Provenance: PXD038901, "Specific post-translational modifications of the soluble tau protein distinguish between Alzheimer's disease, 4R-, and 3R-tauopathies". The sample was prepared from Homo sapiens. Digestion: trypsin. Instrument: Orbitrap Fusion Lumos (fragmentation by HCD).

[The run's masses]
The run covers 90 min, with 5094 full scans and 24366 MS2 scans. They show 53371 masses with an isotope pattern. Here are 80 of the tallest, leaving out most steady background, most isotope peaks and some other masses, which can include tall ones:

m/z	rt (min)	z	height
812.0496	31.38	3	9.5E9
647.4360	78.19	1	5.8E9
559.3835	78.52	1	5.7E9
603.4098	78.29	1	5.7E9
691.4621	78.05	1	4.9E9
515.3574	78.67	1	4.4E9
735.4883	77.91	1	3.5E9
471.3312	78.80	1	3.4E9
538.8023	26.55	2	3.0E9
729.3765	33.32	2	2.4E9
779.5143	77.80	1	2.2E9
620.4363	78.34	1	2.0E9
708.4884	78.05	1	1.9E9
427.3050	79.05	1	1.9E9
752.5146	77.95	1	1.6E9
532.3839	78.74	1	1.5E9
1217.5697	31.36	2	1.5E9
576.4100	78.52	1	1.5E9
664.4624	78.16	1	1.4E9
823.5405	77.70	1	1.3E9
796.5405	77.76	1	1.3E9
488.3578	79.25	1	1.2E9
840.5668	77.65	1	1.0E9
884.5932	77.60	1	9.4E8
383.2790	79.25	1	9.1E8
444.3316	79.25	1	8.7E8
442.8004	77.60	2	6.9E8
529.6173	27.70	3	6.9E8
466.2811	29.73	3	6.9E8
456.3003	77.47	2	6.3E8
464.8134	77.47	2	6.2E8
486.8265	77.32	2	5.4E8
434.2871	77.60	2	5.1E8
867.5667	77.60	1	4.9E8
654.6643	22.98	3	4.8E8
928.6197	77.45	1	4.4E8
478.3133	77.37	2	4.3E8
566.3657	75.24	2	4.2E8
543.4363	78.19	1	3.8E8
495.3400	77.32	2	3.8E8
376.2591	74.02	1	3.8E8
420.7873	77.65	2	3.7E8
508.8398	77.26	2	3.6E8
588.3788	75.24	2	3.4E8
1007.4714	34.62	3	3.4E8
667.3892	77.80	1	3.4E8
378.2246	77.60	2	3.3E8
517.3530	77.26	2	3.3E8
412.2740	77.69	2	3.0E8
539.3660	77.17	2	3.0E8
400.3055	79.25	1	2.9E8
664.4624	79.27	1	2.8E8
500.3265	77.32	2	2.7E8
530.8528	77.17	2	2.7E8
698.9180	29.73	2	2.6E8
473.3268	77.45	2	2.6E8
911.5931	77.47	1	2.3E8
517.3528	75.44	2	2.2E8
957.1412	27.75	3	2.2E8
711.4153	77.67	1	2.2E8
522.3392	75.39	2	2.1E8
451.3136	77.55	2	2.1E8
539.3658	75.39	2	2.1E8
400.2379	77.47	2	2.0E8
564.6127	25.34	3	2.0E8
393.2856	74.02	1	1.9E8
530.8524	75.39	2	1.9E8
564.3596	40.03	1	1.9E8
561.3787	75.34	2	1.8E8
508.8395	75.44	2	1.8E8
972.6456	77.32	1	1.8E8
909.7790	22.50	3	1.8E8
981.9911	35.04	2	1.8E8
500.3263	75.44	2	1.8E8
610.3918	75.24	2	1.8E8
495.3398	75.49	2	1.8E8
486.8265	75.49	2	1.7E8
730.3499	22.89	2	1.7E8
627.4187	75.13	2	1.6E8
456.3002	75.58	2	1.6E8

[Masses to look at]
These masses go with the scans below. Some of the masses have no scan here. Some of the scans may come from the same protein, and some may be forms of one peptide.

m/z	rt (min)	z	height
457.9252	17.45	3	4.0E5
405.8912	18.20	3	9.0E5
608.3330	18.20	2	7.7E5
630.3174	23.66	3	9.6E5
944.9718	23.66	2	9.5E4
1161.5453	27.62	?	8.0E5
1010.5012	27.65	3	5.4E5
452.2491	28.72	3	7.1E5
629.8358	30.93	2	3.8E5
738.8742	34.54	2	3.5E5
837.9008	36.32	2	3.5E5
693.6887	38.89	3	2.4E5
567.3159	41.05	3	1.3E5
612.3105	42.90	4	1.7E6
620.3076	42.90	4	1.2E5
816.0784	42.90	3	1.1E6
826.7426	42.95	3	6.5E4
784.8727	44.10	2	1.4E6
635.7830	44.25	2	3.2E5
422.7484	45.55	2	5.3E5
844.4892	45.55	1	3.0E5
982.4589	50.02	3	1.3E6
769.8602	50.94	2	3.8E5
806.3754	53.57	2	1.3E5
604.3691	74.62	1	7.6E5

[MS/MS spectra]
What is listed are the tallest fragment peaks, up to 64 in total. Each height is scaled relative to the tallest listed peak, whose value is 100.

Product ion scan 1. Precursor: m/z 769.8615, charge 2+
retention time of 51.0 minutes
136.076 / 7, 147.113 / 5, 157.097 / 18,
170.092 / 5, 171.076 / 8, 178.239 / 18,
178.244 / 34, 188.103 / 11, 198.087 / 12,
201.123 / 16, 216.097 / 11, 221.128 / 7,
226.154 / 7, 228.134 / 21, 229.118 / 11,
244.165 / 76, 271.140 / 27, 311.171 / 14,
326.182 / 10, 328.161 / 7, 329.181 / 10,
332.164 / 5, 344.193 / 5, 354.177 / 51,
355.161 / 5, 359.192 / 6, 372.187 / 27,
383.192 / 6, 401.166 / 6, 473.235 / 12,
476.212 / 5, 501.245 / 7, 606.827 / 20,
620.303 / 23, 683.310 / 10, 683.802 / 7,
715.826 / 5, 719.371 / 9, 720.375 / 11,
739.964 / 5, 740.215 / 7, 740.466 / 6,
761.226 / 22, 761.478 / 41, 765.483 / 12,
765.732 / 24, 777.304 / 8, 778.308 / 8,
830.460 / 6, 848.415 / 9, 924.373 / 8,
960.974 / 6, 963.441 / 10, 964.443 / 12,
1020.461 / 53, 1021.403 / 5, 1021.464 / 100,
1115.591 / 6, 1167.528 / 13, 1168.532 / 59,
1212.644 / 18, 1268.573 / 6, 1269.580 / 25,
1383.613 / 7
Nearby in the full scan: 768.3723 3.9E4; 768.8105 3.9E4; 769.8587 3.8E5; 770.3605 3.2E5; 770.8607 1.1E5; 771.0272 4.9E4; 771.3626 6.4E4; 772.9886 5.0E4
Annotation:
147.11 → y(1)
157.10 → b(1)
226.15 → y(2)-H2O
244.17 → y(2)
271.14 → b(2)
344.19 → a(3)
354.18 → b(3)-H2O
355.16 → b(3)-NH3
359.19 → y(3)
372.19 → b(3)
401.17 → internal-GDEV
473.24 → y(4)
476.21 → internal-VFND
501.25 → b(4)-H2O
620.30 → y(5)
719.37 → y(6)
848.42 → y(7)
963.44 → y(8)
964.44 → y(8) iso1
1020.46 → y(9)
1167.53 → y(10)
1268.57 → y(11)
ID: (carb)-LNTFGDEVFNDPK
Reliability: 90%
From: Laminin subunit gamma-1 (LAMC1, P11047)

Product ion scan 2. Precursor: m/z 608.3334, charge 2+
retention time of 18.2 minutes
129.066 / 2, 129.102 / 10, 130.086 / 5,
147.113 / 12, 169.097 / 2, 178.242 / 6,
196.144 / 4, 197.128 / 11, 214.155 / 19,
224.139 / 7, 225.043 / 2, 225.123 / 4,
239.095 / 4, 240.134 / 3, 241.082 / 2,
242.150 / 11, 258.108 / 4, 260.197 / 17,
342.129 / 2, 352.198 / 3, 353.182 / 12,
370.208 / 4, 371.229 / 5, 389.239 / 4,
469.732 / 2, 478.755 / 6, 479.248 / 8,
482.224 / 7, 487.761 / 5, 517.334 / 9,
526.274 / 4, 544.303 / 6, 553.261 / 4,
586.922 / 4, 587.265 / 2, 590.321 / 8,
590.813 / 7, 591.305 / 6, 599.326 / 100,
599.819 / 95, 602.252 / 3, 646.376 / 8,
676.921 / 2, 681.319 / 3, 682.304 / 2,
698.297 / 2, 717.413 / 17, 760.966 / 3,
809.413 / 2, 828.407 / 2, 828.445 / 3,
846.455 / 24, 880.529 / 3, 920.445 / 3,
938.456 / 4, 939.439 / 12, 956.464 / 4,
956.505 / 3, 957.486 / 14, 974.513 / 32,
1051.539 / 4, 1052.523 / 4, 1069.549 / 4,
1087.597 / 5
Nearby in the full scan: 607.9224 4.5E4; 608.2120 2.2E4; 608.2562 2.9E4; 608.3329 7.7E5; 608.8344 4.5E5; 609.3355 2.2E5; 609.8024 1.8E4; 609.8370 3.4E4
Annotation:
129.10 → y(1)-H2O
130.09 → y(1)-NH3
147.11 → y(1)
214.16 → a(2)
224.14 → b(2)-H2O
225.12 → b(2)-NH3
242.15 → b(2)
258.11 → internal-QE
260.20 → y(2)
352.20 → b(3)-H2O
353.18 → b(3)-NH3
370.21 → b(3)
371.23 → y(3)-H2O
389.24 → y(3)
469.73 → b(8)-H2O^2+
478.76 → y(8)-H2O^2+
479.25 → y(8)-NH3^2+
482.22 → b(4)-NH3
487.76 → y(8)^2+
517.33 → y(4)
526.27 → b(9)-H2O^2+
544.30 → y(9)^2+
553.26 → b(5)-NH3
599.33 → precursor-H2O^2+
599.82 → precursor-NH3^2+
646.38 → y(5)
681.32 → b(6)-H2O
682.30 → b(6)-NH3
717.41 → y(6)
809.41 → b(7)-H2O
828.45 → y(7)-H2O
846.46 → y(7)
938.46 → b(8)-H2O
939.44 → b(8)-NH3
956.46 → b(8)
956.51 → y(8)-H2O
957.49 → y(8)-NH3
974.51 → y(8)
1051.54 → b(9)-H2O
1052.52 → b(9)-NH3
1069.55 → b(9)
1087.60 → y(9)
ID: QLQEAEKELK
Reliability: 99%
From: Laminin subunit gamma-1 (LAMC1, P11047)

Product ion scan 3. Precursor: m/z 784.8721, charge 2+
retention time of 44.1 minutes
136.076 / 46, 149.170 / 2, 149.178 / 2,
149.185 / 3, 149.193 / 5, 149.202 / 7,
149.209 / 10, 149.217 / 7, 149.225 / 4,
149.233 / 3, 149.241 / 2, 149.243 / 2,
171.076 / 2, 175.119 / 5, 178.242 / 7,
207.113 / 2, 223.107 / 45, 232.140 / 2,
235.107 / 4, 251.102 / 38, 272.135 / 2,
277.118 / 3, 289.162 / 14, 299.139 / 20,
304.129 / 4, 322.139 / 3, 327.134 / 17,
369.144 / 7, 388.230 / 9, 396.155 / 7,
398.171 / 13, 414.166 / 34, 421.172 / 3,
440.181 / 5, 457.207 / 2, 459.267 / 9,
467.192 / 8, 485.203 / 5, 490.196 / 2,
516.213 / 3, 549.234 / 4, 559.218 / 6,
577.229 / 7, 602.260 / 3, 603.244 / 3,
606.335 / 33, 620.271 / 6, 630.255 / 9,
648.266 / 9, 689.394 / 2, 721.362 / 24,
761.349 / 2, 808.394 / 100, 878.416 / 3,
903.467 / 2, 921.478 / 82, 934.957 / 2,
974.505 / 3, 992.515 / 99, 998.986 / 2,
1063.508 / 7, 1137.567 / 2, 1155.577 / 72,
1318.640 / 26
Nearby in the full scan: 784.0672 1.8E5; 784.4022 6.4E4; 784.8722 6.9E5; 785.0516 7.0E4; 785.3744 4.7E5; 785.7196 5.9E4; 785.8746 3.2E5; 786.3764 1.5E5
Annotation:
136.08 → imm Y
175.12 → y(1)
207.11 → internal-YA-CO
223.11 → a(2)
232.14 → y(2)
235.11 → internal-YA
251.10 → b(2)
272.14 → y(3)-NH3
289.16 → y(3)
299.14 → internal-YY-CO
327.13 → internal-YY
388.23 → y(4)
396.16 → b(3)-H2O
398.17 → internal-YYA
414.17 → b(3)
421.17 → internal-SDFA
459.27 → y(5)
490.20 → internal-YYY
549.23 → a(4)
559.22 → b(4)-H2O
577.23 → b(4)
606.34 → y(6)
620.27 → a(5)
630.26 → b(5)-H2O
648.27 → b(5)
721.36 → y(7)
761.35 → b(6)
808.39 → y(8)
903.47 → y(9)-H2O
921.48 → y(9)
974.51 → y(10)-H2O
992.52 → y(10)
1137.57 → y(11)-H2O
1155.58 → y(11)
1318.64 → y(12)
ID: SYYYAISDFAVGGR
Reliability: 99%
From: Laminin subunit gamma-1 (LAMC1, P11047)

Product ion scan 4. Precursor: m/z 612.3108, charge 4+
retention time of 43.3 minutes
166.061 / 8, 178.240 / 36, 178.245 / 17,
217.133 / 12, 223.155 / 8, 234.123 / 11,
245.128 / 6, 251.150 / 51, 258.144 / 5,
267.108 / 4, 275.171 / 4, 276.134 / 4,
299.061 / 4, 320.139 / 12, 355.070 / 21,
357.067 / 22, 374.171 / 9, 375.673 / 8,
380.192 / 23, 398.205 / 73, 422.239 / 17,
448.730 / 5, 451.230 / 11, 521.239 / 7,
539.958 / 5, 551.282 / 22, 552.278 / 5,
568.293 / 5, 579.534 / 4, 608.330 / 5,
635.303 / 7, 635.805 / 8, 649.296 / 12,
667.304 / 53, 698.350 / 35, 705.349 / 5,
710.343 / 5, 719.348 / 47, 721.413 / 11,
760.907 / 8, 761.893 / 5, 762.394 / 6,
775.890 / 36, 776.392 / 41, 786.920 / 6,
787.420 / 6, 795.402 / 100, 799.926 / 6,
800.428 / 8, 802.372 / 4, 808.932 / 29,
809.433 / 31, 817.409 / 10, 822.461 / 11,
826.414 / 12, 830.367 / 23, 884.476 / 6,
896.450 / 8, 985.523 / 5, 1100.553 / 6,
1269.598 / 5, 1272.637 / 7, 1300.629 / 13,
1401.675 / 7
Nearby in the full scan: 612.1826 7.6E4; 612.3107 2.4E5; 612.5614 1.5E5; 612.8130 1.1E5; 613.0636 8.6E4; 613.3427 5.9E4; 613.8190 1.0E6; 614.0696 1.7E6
Annotation:
217.13 → internal-PF-CO
223.16 → a(2)
245.13 → internal-PF
251.15 → b(2)
258.14 → y(2)-NH3
267.11 → internal-HE
275.17 → y(2)
276.13 → internal-FQ
374.17 → internal-PFE
380.19 → b(3)
398.21 → y(6)^2+
422.24 → y(3)
448.73 → y(7)^2+
451.23 → b(4)
521.24 → internal-PFEF
551.28 → y(4)
552.28 → b(5)
608.33 → internal-PWRPA
635.30 → b(10)^2+
635.81 → b(10)^2+ iso1
649.30 → b(6)-H2O
667.30 → b(6)
698.35 → y(5)
710.34 → b(12)-H2O^2+
719.35 → b(12)^2+
721.41 → internal-PWRPAL
775.89 → b(13)^2+
776.39 → b(13)^2+ iso1
795.40 → y(6)
799.93 → y(13)-H2O^2+
800.43 → y(13)-H2O^2+ iso1
802.37 → a(7)
808.93 → y(13)^2+
809.43 → y(13)^2+ iso1
817.41 → b(14)-H2O^2+
826.41 → b(14)^2+
830.37 → b(7)
896.45 → y(7)
1269.60 → b(10)
ID: LHEATDYPWRPALTPFEFQK
Reliability: 99%
From: Laminin subunit gamma-1 (LAMC1, P11047)

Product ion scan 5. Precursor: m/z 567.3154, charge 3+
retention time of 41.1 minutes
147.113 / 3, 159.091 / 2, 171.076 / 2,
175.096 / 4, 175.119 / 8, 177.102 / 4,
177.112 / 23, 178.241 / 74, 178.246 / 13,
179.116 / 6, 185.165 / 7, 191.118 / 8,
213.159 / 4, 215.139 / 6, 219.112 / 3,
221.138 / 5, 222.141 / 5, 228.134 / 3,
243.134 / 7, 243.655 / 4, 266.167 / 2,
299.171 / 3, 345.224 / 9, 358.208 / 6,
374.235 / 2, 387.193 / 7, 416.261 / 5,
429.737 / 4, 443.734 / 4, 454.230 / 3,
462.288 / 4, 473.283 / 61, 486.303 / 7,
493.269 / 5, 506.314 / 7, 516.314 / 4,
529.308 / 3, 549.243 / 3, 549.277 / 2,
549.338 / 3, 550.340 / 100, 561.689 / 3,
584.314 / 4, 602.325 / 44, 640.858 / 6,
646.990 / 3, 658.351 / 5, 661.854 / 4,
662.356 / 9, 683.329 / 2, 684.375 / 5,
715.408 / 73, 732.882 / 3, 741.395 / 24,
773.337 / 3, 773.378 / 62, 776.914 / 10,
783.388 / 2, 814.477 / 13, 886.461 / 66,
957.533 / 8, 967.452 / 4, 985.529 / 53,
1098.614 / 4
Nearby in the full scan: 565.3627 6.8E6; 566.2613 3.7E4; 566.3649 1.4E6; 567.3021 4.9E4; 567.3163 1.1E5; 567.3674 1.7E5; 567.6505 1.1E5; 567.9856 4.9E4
Annotation:
175.12 → y(1)
185.17 → internal-LV-CO
213.16 → internal-LV
215.14 → internal-LE-CO
243.13 → internal-LE
299.17 → internal-GAGL
345.22 → y(3)
358.21 → y(7)^2+
387.19 → b(7)^2+
416.26 → y(4)
443.73 → b(8)^2+
473.28 → y(5)
493.27 → b(9)^2+
529.31 → b(5)
584.31 → y(6)-H2O
602.33 → y(6)
658.35 → b(6)
715.41 → y(7)
773.38 → b(7)
814.48 → y(8)
886.46 → b(8)
957.53 → a(9)
985.53 → b(9)
1098.61 → b(10)
ID: TRLSAEDLVLEGAGLR
Reliability: 99%
From: Laminin subunit gamma-1 (LAMC1, P11047)

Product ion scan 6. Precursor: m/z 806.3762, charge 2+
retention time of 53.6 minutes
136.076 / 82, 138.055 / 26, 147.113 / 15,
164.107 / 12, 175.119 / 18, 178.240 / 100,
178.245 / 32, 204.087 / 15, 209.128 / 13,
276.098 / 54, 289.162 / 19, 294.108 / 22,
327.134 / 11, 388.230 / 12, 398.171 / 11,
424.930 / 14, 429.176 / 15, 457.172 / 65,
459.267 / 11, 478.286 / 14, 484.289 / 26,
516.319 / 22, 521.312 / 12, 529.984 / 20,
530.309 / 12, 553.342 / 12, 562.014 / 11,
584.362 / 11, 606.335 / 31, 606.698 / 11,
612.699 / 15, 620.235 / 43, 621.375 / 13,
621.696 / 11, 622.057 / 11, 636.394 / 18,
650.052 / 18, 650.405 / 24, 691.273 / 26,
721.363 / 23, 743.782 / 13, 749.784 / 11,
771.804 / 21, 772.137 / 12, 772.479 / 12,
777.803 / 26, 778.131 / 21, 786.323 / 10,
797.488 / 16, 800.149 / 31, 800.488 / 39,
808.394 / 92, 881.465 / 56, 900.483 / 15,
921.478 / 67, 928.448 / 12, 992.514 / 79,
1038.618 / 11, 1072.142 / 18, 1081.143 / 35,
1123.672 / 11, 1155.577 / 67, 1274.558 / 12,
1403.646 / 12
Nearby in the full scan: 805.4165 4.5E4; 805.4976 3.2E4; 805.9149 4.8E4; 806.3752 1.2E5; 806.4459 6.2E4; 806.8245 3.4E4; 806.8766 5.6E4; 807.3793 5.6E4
Relative to scan 3, the neutral mass is about 43.01 Da heavier. The peaks in common include scan 3's y(4), y(5), y(6), y(7), y(8), y(9), y(10) and y(11). Shifted by that mass: that scan's b(2) to 294.11, b(3) to 457.17, b(4) to 620.24, b(5) to 691.27.
Annotation:
136.08 → imm Y
175.12 → y(1)
276.10 → b(2)-H2O
289.16 → y(3)
294.11 → b(2)
327.13 → internal-YY
388.23 → y(4)
398.17 → internal-YYA
429.18 → a(3)
457.17 → b(3)
459.27 → y(5)
606.34 → y(6)
620.24 → b(4)
691.27 → b(5)
721.36 → y(7)
808.39 → y(8)
921.48 → y(9)
992.51 → y(10)
1155.58 → y(11)
ID: (carb)-SYYYAISDFAVGGR
Reliability: 90%
From: Laminin subunit gamma-1 (LAMC1, P11047)

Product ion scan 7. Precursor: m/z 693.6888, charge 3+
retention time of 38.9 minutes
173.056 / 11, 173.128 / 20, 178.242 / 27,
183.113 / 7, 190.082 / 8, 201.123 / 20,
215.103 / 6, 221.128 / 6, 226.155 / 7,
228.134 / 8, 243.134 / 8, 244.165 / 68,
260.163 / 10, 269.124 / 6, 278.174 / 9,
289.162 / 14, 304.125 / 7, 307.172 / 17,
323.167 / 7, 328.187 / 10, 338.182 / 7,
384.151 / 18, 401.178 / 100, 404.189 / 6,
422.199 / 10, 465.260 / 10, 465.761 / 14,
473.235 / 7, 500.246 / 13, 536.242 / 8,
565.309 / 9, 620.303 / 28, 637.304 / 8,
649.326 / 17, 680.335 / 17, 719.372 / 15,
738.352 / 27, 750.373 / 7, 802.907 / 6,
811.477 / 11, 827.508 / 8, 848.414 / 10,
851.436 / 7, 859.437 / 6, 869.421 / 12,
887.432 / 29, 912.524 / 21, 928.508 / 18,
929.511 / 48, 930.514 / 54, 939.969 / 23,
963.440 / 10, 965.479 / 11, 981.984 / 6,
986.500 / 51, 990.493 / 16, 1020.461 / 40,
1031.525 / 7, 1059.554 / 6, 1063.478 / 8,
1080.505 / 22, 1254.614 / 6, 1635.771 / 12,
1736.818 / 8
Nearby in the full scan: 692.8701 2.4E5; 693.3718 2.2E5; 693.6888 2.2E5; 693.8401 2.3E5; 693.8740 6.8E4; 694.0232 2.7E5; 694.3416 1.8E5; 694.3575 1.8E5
Relative to scan 1, this peptide measures about 540.34 Da heavier. Shared peaks include that scan's y(2), y(4), y(5), y(6), y(7), y(8) and y(9). Shifted by that mass: that scan's b(2) to 811.48 (b(7) here), b(3) to 912.52 (b(8) here).
Annotation:
173.13 → a(2)
183.11 → b(2)-H2O
201.12 → b(2)
226.16 → y(2)-H2O
244.17 → y(2)
473.24 → y(4)
620.30 → y(5)
719.37 → y(6)
811.48 → b(7)
848.41 → y(7)
912.52 → b(8)
939.97 → y(16)^2+
963.44 → y(8)
981.98 → y(17)-NH3^2+
990.49 → y(17)^2+
1020.46 → y(9)
ID: VTLNRLNTFGDEVFNDPK
Reliability: 99%
From: Laminin subunit gamma-1 (LAMC1, P11047)

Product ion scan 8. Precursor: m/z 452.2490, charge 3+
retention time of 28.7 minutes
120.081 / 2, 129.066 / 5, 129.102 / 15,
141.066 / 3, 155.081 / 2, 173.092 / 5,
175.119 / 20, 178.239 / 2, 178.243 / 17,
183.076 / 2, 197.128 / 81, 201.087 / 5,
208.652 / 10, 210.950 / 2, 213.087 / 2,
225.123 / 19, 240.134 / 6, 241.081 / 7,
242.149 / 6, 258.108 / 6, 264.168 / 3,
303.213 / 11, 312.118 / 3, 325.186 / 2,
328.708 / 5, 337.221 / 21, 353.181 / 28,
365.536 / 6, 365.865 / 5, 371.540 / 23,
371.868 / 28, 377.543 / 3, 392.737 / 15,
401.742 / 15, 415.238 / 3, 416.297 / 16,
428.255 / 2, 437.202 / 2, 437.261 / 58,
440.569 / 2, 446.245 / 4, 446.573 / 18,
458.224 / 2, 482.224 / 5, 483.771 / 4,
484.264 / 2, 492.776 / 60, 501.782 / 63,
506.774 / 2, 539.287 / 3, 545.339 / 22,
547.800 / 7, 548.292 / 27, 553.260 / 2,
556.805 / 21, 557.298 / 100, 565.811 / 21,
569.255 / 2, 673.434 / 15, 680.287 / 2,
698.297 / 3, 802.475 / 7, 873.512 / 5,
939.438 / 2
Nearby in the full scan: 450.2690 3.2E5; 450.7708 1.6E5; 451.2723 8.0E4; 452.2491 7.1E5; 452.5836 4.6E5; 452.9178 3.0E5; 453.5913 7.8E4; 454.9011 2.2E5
Annotation:
173.09 → internal-EA-CO
175.12 → y(1)
183.08 → internal-EA-H2O
197.13 → a(2)
201.09 → internal-EA
208.65 → y(3)^2+
225.12 → b(2)
242.15 → internal-LQ
258.11 → internal-QE
264.17 → y(4)-H2O^2+
303.21 → y(2)
325.19 → a(3)
328.71 → y(5)-NH3^2+
337.22 → y(5)^2+
353.18 → b(3)
377.54 → y(9)^3+
392.74 → y(6)-H2O^2+
401.74 → y(6)^2+
415.24 → y(10)^3+
416.30 → y(3)
428.26 → y(7)-H2O^2+
437.26 → y(7)^2+
446.25 → precursor-H2O^3+
446.57 → precursor-NH3^3+
458.22 → internal-EAEK
482.22 → b(4)
492.78 → y(8)-H2O^2+
501.78 → y(8)^2+
545.34 → y(4)
553.26 → b(5)
556.81 → y(9)-H2O^2+
557.30 → y(9)-NH3^2+
565.81 → y(9)^2+
673.43 → y(5)
802.48 → y(6)
873.51 → y(7)
939.44 → b(8)
ID: (pyro)-QLQEAEKELKR
Reliability: 99%
From: Laminin subunit gamma-1 (LAMC1, P11047)

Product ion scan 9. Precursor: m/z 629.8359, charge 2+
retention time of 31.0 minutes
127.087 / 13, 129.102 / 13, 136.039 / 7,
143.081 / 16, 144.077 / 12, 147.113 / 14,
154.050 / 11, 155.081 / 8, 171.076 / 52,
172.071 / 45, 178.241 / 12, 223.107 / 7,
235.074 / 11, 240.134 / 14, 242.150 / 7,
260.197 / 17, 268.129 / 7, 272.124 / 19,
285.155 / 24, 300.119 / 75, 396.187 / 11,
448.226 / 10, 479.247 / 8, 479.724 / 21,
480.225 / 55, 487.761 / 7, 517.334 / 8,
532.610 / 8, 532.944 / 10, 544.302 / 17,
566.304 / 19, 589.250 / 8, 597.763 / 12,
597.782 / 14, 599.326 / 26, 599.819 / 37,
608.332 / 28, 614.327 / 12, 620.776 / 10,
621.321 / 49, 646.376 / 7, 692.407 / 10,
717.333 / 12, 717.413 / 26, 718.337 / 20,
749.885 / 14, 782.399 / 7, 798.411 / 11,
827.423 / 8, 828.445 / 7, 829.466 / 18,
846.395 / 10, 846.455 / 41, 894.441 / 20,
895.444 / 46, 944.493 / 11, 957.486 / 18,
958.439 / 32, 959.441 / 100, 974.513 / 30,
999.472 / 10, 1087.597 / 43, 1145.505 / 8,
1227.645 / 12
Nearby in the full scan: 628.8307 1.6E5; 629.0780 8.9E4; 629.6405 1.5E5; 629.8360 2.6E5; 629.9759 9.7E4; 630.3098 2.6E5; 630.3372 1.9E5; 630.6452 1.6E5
Against scan 2, this peptide measures about 43.01 Da heavier. The peaks in common include scan 2's y(4), y(5), y(6), y(7), y(8), y(8)^2+, y(9) and y(9)^2+. Moved by the same mass: that scan's b(2) to 285.16, b(8) to 999.47.
Annotation:
129.10 → y(1)-H2O
144.08 → a(1)
147.11 → y(1)
172.07 → b(1)
260.20 → y(2)
268.13 → b(2)-NH3
285.16 → b(2)
396.19 → b(3)-NH3
479.25 → y(8)-NH3^2+
487.76 → y(8)^2+
517.33 → y(4)
544.30 → y(9)^2+
621.32 → precursor-NH3^2+
646.38 → y(5)
717.41 → y(6)
828.45 → y(7)-H2O
846.46 → y(7)
957.49 → y(8)-NH3
974.51 → y(8)
999.47 → b(8)
1087.60 → y(9)
ID: (carb)-QLQEAEKELK
Reliability: 80%
From: Laminin subunit gamma-1 (LAMC1, P11047), if the peptide is right

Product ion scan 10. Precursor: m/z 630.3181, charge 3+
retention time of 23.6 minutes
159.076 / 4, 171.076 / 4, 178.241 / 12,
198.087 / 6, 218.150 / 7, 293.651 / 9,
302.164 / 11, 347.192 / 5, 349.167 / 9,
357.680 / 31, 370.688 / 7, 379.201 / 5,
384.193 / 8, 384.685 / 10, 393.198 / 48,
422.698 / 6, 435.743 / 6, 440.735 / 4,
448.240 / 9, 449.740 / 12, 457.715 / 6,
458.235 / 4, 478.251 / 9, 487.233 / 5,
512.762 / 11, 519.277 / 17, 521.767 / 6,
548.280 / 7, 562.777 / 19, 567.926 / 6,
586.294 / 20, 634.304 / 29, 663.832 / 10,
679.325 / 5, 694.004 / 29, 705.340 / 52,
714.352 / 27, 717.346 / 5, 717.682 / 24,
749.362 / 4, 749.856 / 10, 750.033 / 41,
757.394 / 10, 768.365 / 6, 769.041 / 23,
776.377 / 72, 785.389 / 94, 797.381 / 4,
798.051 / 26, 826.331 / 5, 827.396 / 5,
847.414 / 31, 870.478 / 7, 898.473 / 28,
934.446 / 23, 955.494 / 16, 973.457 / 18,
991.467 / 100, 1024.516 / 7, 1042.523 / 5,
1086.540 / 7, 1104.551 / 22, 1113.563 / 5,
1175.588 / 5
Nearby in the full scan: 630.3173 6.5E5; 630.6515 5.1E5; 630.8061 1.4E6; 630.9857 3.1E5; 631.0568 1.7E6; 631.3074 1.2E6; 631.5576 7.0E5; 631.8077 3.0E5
Annotation:
159.08 → internal-SA
218.15 → y(2)
293.65 → b(5)^2+
347.19 → y(3)
349.17 → b(6)-NH3^2+
357.68 → b(6)^2+
384.19 → b(7)-H2O^2+
384.69 → b(7)-NH3^2+
393.20 → b(7)^2+
440.74 → b(8)-H2O^2+
448.24 → y(4)
449.74 → b(8)^2+
458.24 → b(4)
478.25 → b(9)^2+
487.23 → y(11)-H2O^2+
512.76 → b(10)-H2O^2+
519.28 → y(5)
521.77 → b(10)^2+
548.28 → b(11)-H2O^2+
586.29 → b(5)
634.30 → y(6)
705.34 → y(7)
714.35 → b(6)
757.39 → a(7)
768.37 → b(7)-NH3
776.38 → y(8)
785.39 → b(7)
827.40 → b(17)-H2O^2+
847.41 → y(9)
870.48 → a(8)
898.47 → b(8)
934.45 → y(10)
955.49 → b(9)
973.46 → y(11)-H2O
991.47 → y(11)
1024.52 → b(10)-H2O
1042.52 → b(10)
1086.54 → y(12)-H2O
1104.55 → y(12)
1113.56 → b(11)
1175.59 → y(13)
ID: TREAQQALGSAAADATEAK
Reliability: 99%
From: Laminin subunit gamma-1 (LAMC1, P11047)

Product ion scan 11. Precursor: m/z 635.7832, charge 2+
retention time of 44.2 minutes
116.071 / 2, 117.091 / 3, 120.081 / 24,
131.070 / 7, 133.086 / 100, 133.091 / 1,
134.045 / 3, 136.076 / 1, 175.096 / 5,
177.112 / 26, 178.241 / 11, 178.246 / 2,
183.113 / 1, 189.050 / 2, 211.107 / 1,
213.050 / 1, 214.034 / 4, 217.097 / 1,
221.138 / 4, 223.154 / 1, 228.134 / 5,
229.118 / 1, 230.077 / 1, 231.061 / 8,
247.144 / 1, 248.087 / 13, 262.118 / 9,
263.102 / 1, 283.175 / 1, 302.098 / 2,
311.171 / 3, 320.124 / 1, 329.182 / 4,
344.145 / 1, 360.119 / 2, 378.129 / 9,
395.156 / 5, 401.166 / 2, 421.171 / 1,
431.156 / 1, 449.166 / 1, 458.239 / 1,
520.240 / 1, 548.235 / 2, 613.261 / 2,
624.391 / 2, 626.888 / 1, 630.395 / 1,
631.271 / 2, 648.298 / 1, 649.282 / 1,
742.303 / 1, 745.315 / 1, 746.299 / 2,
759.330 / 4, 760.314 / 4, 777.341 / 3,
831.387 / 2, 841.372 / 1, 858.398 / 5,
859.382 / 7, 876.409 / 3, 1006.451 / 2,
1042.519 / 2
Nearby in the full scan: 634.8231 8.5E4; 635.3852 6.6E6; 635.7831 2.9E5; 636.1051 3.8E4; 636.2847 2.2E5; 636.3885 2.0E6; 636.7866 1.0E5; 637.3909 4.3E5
Annotation:
120.08 → imm F
134.05 → y(1)
211.11 → b(2)-NH3
228.13 → b(2)
230.08 → y(2)-H2O
231.06 → y(2)-NH3
248.09 → y(2)
302.10 → internal-GDE
311.17 → b(3)-H2O
320.12 → internal-FGD
329.18 → b(3)
344.15 → internal-DEV
378.13 → y(3)-NH3
395.16 → y(3)
401.17 → internal-GDEV
421.17 → internal-TFGD
449.17 → internal-FGDE
458.24 → b(4)-H2O
631.27 → b(6)-NH3
648.30 → b(6)
759.33 → b(7)-H2O
760.31 → b(7)-NH3
777.34 → b(7)
858.40 → b(8)-H2O
859.38 → b(8)-NH3
876.41 → b(8)
1006.45 → b(9)-NH3
ID: LNTFGDEVFND
Reliability: 99%
From: Laminin subunit gamma-1 (LAMC1, P11047)

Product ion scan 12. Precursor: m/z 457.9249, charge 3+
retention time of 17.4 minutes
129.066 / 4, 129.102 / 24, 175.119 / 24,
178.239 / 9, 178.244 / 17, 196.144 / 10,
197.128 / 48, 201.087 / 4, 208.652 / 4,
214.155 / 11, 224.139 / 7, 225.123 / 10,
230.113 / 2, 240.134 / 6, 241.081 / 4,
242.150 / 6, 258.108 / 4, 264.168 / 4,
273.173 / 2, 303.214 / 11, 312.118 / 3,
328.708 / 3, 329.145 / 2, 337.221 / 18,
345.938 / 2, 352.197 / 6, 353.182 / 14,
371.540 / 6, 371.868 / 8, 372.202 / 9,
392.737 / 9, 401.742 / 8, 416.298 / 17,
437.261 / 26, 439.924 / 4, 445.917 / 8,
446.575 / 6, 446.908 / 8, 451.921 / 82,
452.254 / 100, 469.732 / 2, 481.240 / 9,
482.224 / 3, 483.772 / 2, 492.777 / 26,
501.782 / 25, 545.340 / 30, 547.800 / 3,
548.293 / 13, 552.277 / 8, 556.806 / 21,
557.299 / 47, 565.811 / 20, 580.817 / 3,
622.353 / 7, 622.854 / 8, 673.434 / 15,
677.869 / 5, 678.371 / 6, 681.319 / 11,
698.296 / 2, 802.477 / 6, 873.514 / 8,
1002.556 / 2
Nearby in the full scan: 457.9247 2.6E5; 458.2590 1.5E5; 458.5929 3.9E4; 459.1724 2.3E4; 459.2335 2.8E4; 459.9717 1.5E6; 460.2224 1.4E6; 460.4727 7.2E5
Relative to scan 8, the neutral mass is about 17.03 Da heavier. Recurring here: that scan's y(5), y(5)^2+, y(6), y(6)^2+, y(7), y(7)^2+, y(8)^2+ and y(9)^2+. Moved by the same mass: scan 8's b(2) to 242.15.
Annotation:
175.12 → y(1)
201.09 → internal-EA
208.65 → y(3)^2+
214.16 → a(2)
224.14 → b(2)-H2O
225.12 → b(2)-NH3
230.11 → internal-QE-CO
242.15 → b(2)
258.11 → internal-QE
264.17 → y(4)-H2O^2+
273.17 → y(4)^2+
303.21 → y(2)
328.71 → y(5)-NH3^2+
329.15 → internal-QEA
337.22 → y(5)^2+
352.20 → b(3)-H2O
353.18 → b(3)-NH3
392.74 → y(6)-H2O^2+
401.74 → y(6)^2+
416.30 → y(3)
437.26 → y(7)^2+
451.92 → precursor-H2O^3+
452.25 → precursor-H2O^3+ iso1
469.73 → b(8)-H2O^2+
481.24 → b(4)-H2O
482.22 → b(4)-NH3
492.78 → y(8)-H2O^2+
501.78 → y(8)^2+
545.34 → y(4)
552.28 → b(5)-H2O
556.81 → y(9)-H2O^2+
557.30 → y(9)-NH3^2+
565.81 → y(9)^2+
622.35 → y(10)^2+
622.85 → y(10)^2+ iso1
673.43 → y(5)
681.32 → b(6)-H2O
802.48 → y(6)
873.51 → y(7)
1002.56 → y(8)
ID: QLQEAEKELKR
Reliability: 99%
From: Laminin subunit gamma-1 (LAMC1, P11047)

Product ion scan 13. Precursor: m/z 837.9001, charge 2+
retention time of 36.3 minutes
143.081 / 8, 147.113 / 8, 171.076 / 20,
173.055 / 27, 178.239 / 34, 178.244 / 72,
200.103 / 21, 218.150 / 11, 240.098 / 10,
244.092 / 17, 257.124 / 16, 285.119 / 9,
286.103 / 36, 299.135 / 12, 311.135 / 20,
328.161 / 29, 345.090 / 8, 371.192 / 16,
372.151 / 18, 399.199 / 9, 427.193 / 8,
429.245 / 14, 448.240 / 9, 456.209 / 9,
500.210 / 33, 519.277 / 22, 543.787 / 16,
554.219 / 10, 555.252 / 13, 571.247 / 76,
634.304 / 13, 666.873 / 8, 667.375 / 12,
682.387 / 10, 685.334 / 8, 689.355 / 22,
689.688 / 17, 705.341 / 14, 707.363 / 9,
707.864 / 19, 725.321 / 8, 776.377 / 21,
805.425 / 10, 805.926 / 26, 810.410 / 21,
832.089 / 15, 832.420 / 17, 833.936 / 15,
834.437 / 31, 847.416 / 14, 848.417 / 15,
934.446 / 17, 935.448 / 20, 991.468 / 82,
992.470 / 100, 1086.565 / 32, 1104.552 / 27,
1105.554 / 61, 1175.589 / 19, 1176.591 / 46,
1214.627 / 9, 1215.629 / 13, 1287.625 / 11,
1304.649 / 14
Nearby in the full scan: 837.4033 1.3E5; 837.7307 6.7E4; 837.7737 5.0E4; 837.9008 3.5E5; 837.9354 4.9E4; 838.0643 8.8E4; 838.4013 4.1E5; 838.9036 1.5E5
Compared with scan 10, the neutral mass is about 214.15 Da lighter. Shared peaks include that scan's y(6), y(7), y(8), y(9), y(10), y(11), y(12) and y(13). Moved by the same mass: that scan's b(4) to 244.09 (b(2) here), b(5) to 372.15 (b(3) here), b(6) to 500.21 (b(4) here), b(7) to 571.25 (b(5) here).
Annotation:
147.11 → y(1)
173.06 → b(1)
218.15 → y(2)
244.09 → b(2)
328.16 → internal-AQQ
372.15 → b(3)
399.20 → internal-AQQA
448.24 → y(4)
500.21 → b(4)
519.28 → y(5)
554.22 → b(5)-NH3
571.25 → b(5)
634.30 → y(6)
705.34 → y(7)
776.38 → y(8)
847.42 → y(9)
934.45 → y(10)
935.45 → y(10) iso1
991.47 → y(11)
992.47 → y(11) iso1
1104.55 → y(12)
1175.59 → y(13)
ID: (carb)-EAQQALGSAAADATEAK
Reliability: 90%
From: Laminin subunit gamma-1 (LAMC1, P11047)

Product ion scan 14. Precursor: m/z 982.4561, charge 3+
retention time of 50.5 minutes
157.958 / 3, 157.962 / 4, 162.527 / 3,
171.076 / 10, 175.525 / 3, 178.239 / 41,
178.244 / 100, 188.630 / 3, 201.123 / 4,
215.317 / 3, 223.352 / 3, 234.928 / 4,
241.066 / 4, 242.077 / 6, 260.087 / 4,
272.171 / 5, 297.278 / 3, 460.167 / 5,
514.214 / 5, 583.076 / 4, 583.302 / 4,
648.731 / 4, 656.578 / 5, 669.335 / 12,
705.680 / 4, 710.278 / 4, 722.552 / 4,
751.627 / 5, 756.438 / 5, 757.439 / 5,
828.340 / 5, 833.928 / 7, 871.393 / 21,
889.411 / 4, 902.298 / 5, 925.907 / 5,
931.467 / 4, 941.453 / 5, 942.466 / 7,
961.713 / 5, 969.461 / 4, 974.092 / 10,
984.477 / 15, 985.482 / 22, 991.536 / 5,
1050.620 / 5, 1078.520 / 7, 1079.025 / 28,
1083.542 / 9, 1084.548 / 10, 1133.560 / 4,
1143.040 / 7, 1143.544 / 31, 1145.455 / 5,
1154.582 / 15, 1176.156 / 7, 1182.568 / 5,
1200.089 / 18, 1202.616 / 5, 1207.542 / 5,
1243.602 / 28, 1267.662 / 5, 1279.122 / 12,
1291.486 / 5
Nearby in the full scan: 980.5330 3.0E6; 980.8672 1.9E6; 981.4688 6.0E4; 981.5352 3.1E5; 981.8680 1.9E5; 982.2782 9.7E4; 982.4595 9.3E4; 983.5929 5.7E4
Annotation:
242.08 → b(3)-H2O
260.09 → b(3)
272.17 → y(2)
460.17 → b(5)
669.34 → y(5)
871.39 → y(7)
942.47 → y(16)^2+
984.48 → y(8)
1079.03 → y(18)^2+
1083.54 → y(9)
1084.55 → y(9) iso1
1143.54 → y(19)^2+
1154.58 → y(10)
1200.09 → y(20)^2+
1243.60 → y(21)^2+
1267.66 → y(11)
1279.12 → y(22)^2+
ID: DGSEASLEWSSERQ(deam)DIAVISDSYFPR
Reliability: 30%
From: Laminin subunit gamma-1 (LAMC1, P11047), if the peptide is right

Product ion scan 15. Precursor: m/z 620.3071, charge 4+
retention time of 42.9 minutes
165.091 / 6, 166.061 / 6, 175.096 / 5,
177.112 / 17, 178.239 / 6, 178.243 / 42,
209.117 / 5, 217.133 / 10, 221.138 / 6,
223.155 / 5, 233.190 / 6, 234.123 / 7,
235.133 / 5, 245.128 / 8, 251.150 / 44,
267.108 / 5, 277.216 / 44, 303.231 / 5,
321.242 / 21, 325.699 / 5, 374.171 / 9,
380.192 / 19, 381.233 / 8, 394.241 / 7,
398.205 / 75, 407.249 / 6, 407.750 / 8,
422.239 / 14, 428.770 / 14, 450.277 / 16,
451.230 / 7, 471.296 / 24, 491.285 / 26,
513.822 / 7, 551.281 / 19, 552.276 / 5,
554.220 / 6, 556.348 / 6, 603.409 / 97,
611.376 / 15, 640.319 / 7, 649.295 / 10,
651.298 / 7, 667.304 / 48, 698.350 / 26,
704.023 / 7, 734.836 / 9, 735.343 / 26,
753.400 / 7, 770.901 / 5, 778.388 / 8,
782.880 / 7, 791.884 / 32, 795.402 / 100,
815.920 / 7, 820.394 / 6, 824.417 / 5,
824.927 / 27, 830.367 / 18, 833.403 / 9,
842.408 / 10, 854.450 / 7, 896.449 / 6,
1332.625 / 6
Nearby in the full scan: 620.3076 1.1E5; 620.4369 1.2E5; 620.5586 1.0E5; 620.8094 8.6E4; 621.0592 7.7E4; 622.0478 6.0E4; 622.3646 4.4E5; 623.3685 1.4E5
Relative to scan 4, this peptide measures about 31.99 Da heavier. Shared peaks include that scan's b(6), b(7), y(3), y(4), y(5), y(6), y(6)^2+ and y(7). Moved by the same mass, divided by the ion's charge: that scan's b(10)^2+ to 651.30, b(12)^2+ to 735.34, b(13)^2+ to 791.88, b(14)^2+ to 842.41, y(13)^2+ to 824.93.
Annotation:
217.13 → internal-PF-CO
223.16 → a(2)
245.13 → internal-PF
251.15 → b(2)
267.11 → internal-HE
374.17 → internal-PFE
380.19 → b(3)
398.21 → y(6)^2+
422.24 → y(3)
451.23 → b(4)
551.28 → y(4)
552.28 → b(5)
640.32 → internal-PW(diox)RPA
649.30 → b(6)-H2O
651.30 → b(10)^2+
667.30 → b(6)
698.35 → y(5)
735.34 → b(12)^2+
753.40 → internal-PW(diox)RPAL
782.88 → b(13)-H2O^2+
791.88 → b(13)^2+
795.40 → y(6)
815.92 → y(13)-H2O^2+
824.93 → y(13)^2+
830.37 → b(7)
833.40 → b(14)-H2O^2+
842.41 → b(14)^2+
896.45 → y(7)
ID: LHEATDYPW(diox)RPALTPFEFQK
Reliability: 85%
From: Laminin subunit gamma-1 (LAMC1, P11047)

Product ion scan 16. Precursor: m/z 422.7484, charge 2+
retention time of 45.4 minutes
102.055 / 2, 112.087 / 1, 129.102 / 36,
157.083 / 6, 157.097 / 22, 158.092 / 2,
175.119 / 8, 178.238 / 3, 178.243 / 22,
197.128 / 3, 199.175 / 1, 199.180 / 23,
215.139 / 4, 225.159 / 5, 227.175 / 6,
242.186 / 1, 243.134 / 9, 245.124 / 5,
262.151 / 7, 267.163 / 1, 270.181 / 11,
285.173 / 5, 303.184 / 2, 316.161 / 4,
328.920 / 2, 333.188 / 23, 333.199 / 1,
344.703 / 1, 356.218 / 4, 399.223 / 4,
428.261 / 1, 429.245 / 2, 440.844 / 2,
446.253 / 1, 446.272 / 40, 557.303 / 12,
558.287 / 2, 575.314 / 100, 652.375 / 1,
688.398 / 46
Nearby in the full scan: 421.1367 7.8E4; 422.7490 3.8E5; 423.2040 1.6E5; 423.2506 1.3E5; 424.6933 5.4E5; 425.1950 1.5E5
Annotation:
102.06 → imm E
112.09 → imm R-NH3
129.10 → a(1)
157.10 → b(1)
158.09 → y(1)-NH3
175.12 → y(1)
215.14 → internal-IE-CO
242.19 → a(2)
243.13 → internal-IE
245.12 → y(2)-NH3
262.15 → y(2)
270.18 → b(2)
316.16 → y(3)-NH3
333.19 → y(3)
344.70 → y(6)^2+
356.22 → internal-IEI
399.22 → b(3)
428.26 → y(4)-H2O
429.25 → y(4)-NH3
446.27 → y(4)
557.30 → y(5)-H2O
558.29 → y(5)-NH3
575.31 → y(5)
688.40 → y(6)
ID: (carb)-LIEIASR
Reliability: 85%
From: Laminin subunit gamma-1 (LAMC1, P11047) (or a close relative)

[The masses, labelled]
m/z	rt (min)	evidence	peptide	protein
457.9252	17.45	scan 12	QLQEAEKELKR	LAMC1
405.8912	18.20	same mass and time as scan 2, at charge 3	QLQEAEKELK	LAMC1
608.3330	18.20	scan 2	QLQEAEKELK	LAMC1
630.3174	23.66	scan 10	TREAQQALGSAAADATEAK	LAMC1
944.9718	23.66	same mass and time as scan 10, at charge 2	TREAQQALGSAAADATEAK	LAMC1
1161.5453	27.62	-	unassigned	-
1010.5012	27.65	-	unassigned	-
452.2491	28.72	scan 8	(pyro)-QLQEAEKELKR	LAMC1
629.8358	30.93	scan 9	(carb)-QLQEAEKELK (uncertain)	LAMC1, if the peptide is right
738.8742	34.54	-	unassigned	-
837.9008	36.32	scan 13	(carb)-EAQQALGSAAADATEAK	LAMC1
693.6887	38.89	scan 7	VTLNRLNTFGDEVFNDPK	LAMC1
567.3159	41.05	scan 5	TRLSAEDLVLEGAGLR	LAMC1
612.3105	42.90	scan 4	LHEATDYPWRPALTPFEFQK	LAMC1
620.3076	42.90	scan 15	LHEATDYPW(diox)RPALTPFEFQK	LAMC1
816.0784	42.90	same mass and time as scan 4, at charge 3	LHEATDYPWRPALTPFEFQK	LAMC1
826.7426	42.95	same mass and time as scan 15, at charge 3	LHEATDYPW(diox)RPALTPFEFQK	LAMC1
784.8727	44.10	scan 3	SYYYAISDFAVGGR	LAMC1
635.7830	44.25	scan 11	LNTFGDEVFND	LAMC1
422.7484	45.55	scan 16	(carb)-LIEIASR	LAMC1 (or a close relative)
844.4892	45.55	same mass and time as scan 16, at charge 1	(carb)-LIEIASR	LAMC1 (or a close relative)
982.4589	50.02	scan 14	DGSEASLEWSSERQ(deam)DIAVISDSYFPR (only a guess)	LAMC1, if the peptide is right
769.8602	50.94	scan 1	(carb)-LNTFGDEVFNDPK	LAMC1
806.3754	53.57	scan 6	(carb)-SYYYAISDFAVGGR	LAMC1
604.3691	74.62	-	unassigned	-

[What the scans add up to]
- Scans 1, 2, 3, 4, 5, 6, 7, 8, 10, 11, 12, 13, 15 and 16: 11 peptides of Laminin subunit gamma-1 (LAMC1, P11047). These scans cover residues 251-268, 272-285, 588-603, 627-646, 1144-1150, 1405-1423 and 1467-1477 of its 1609 residues. 1 of the peptides could also come from a close relative. Scans 9 and 14 may belong here too.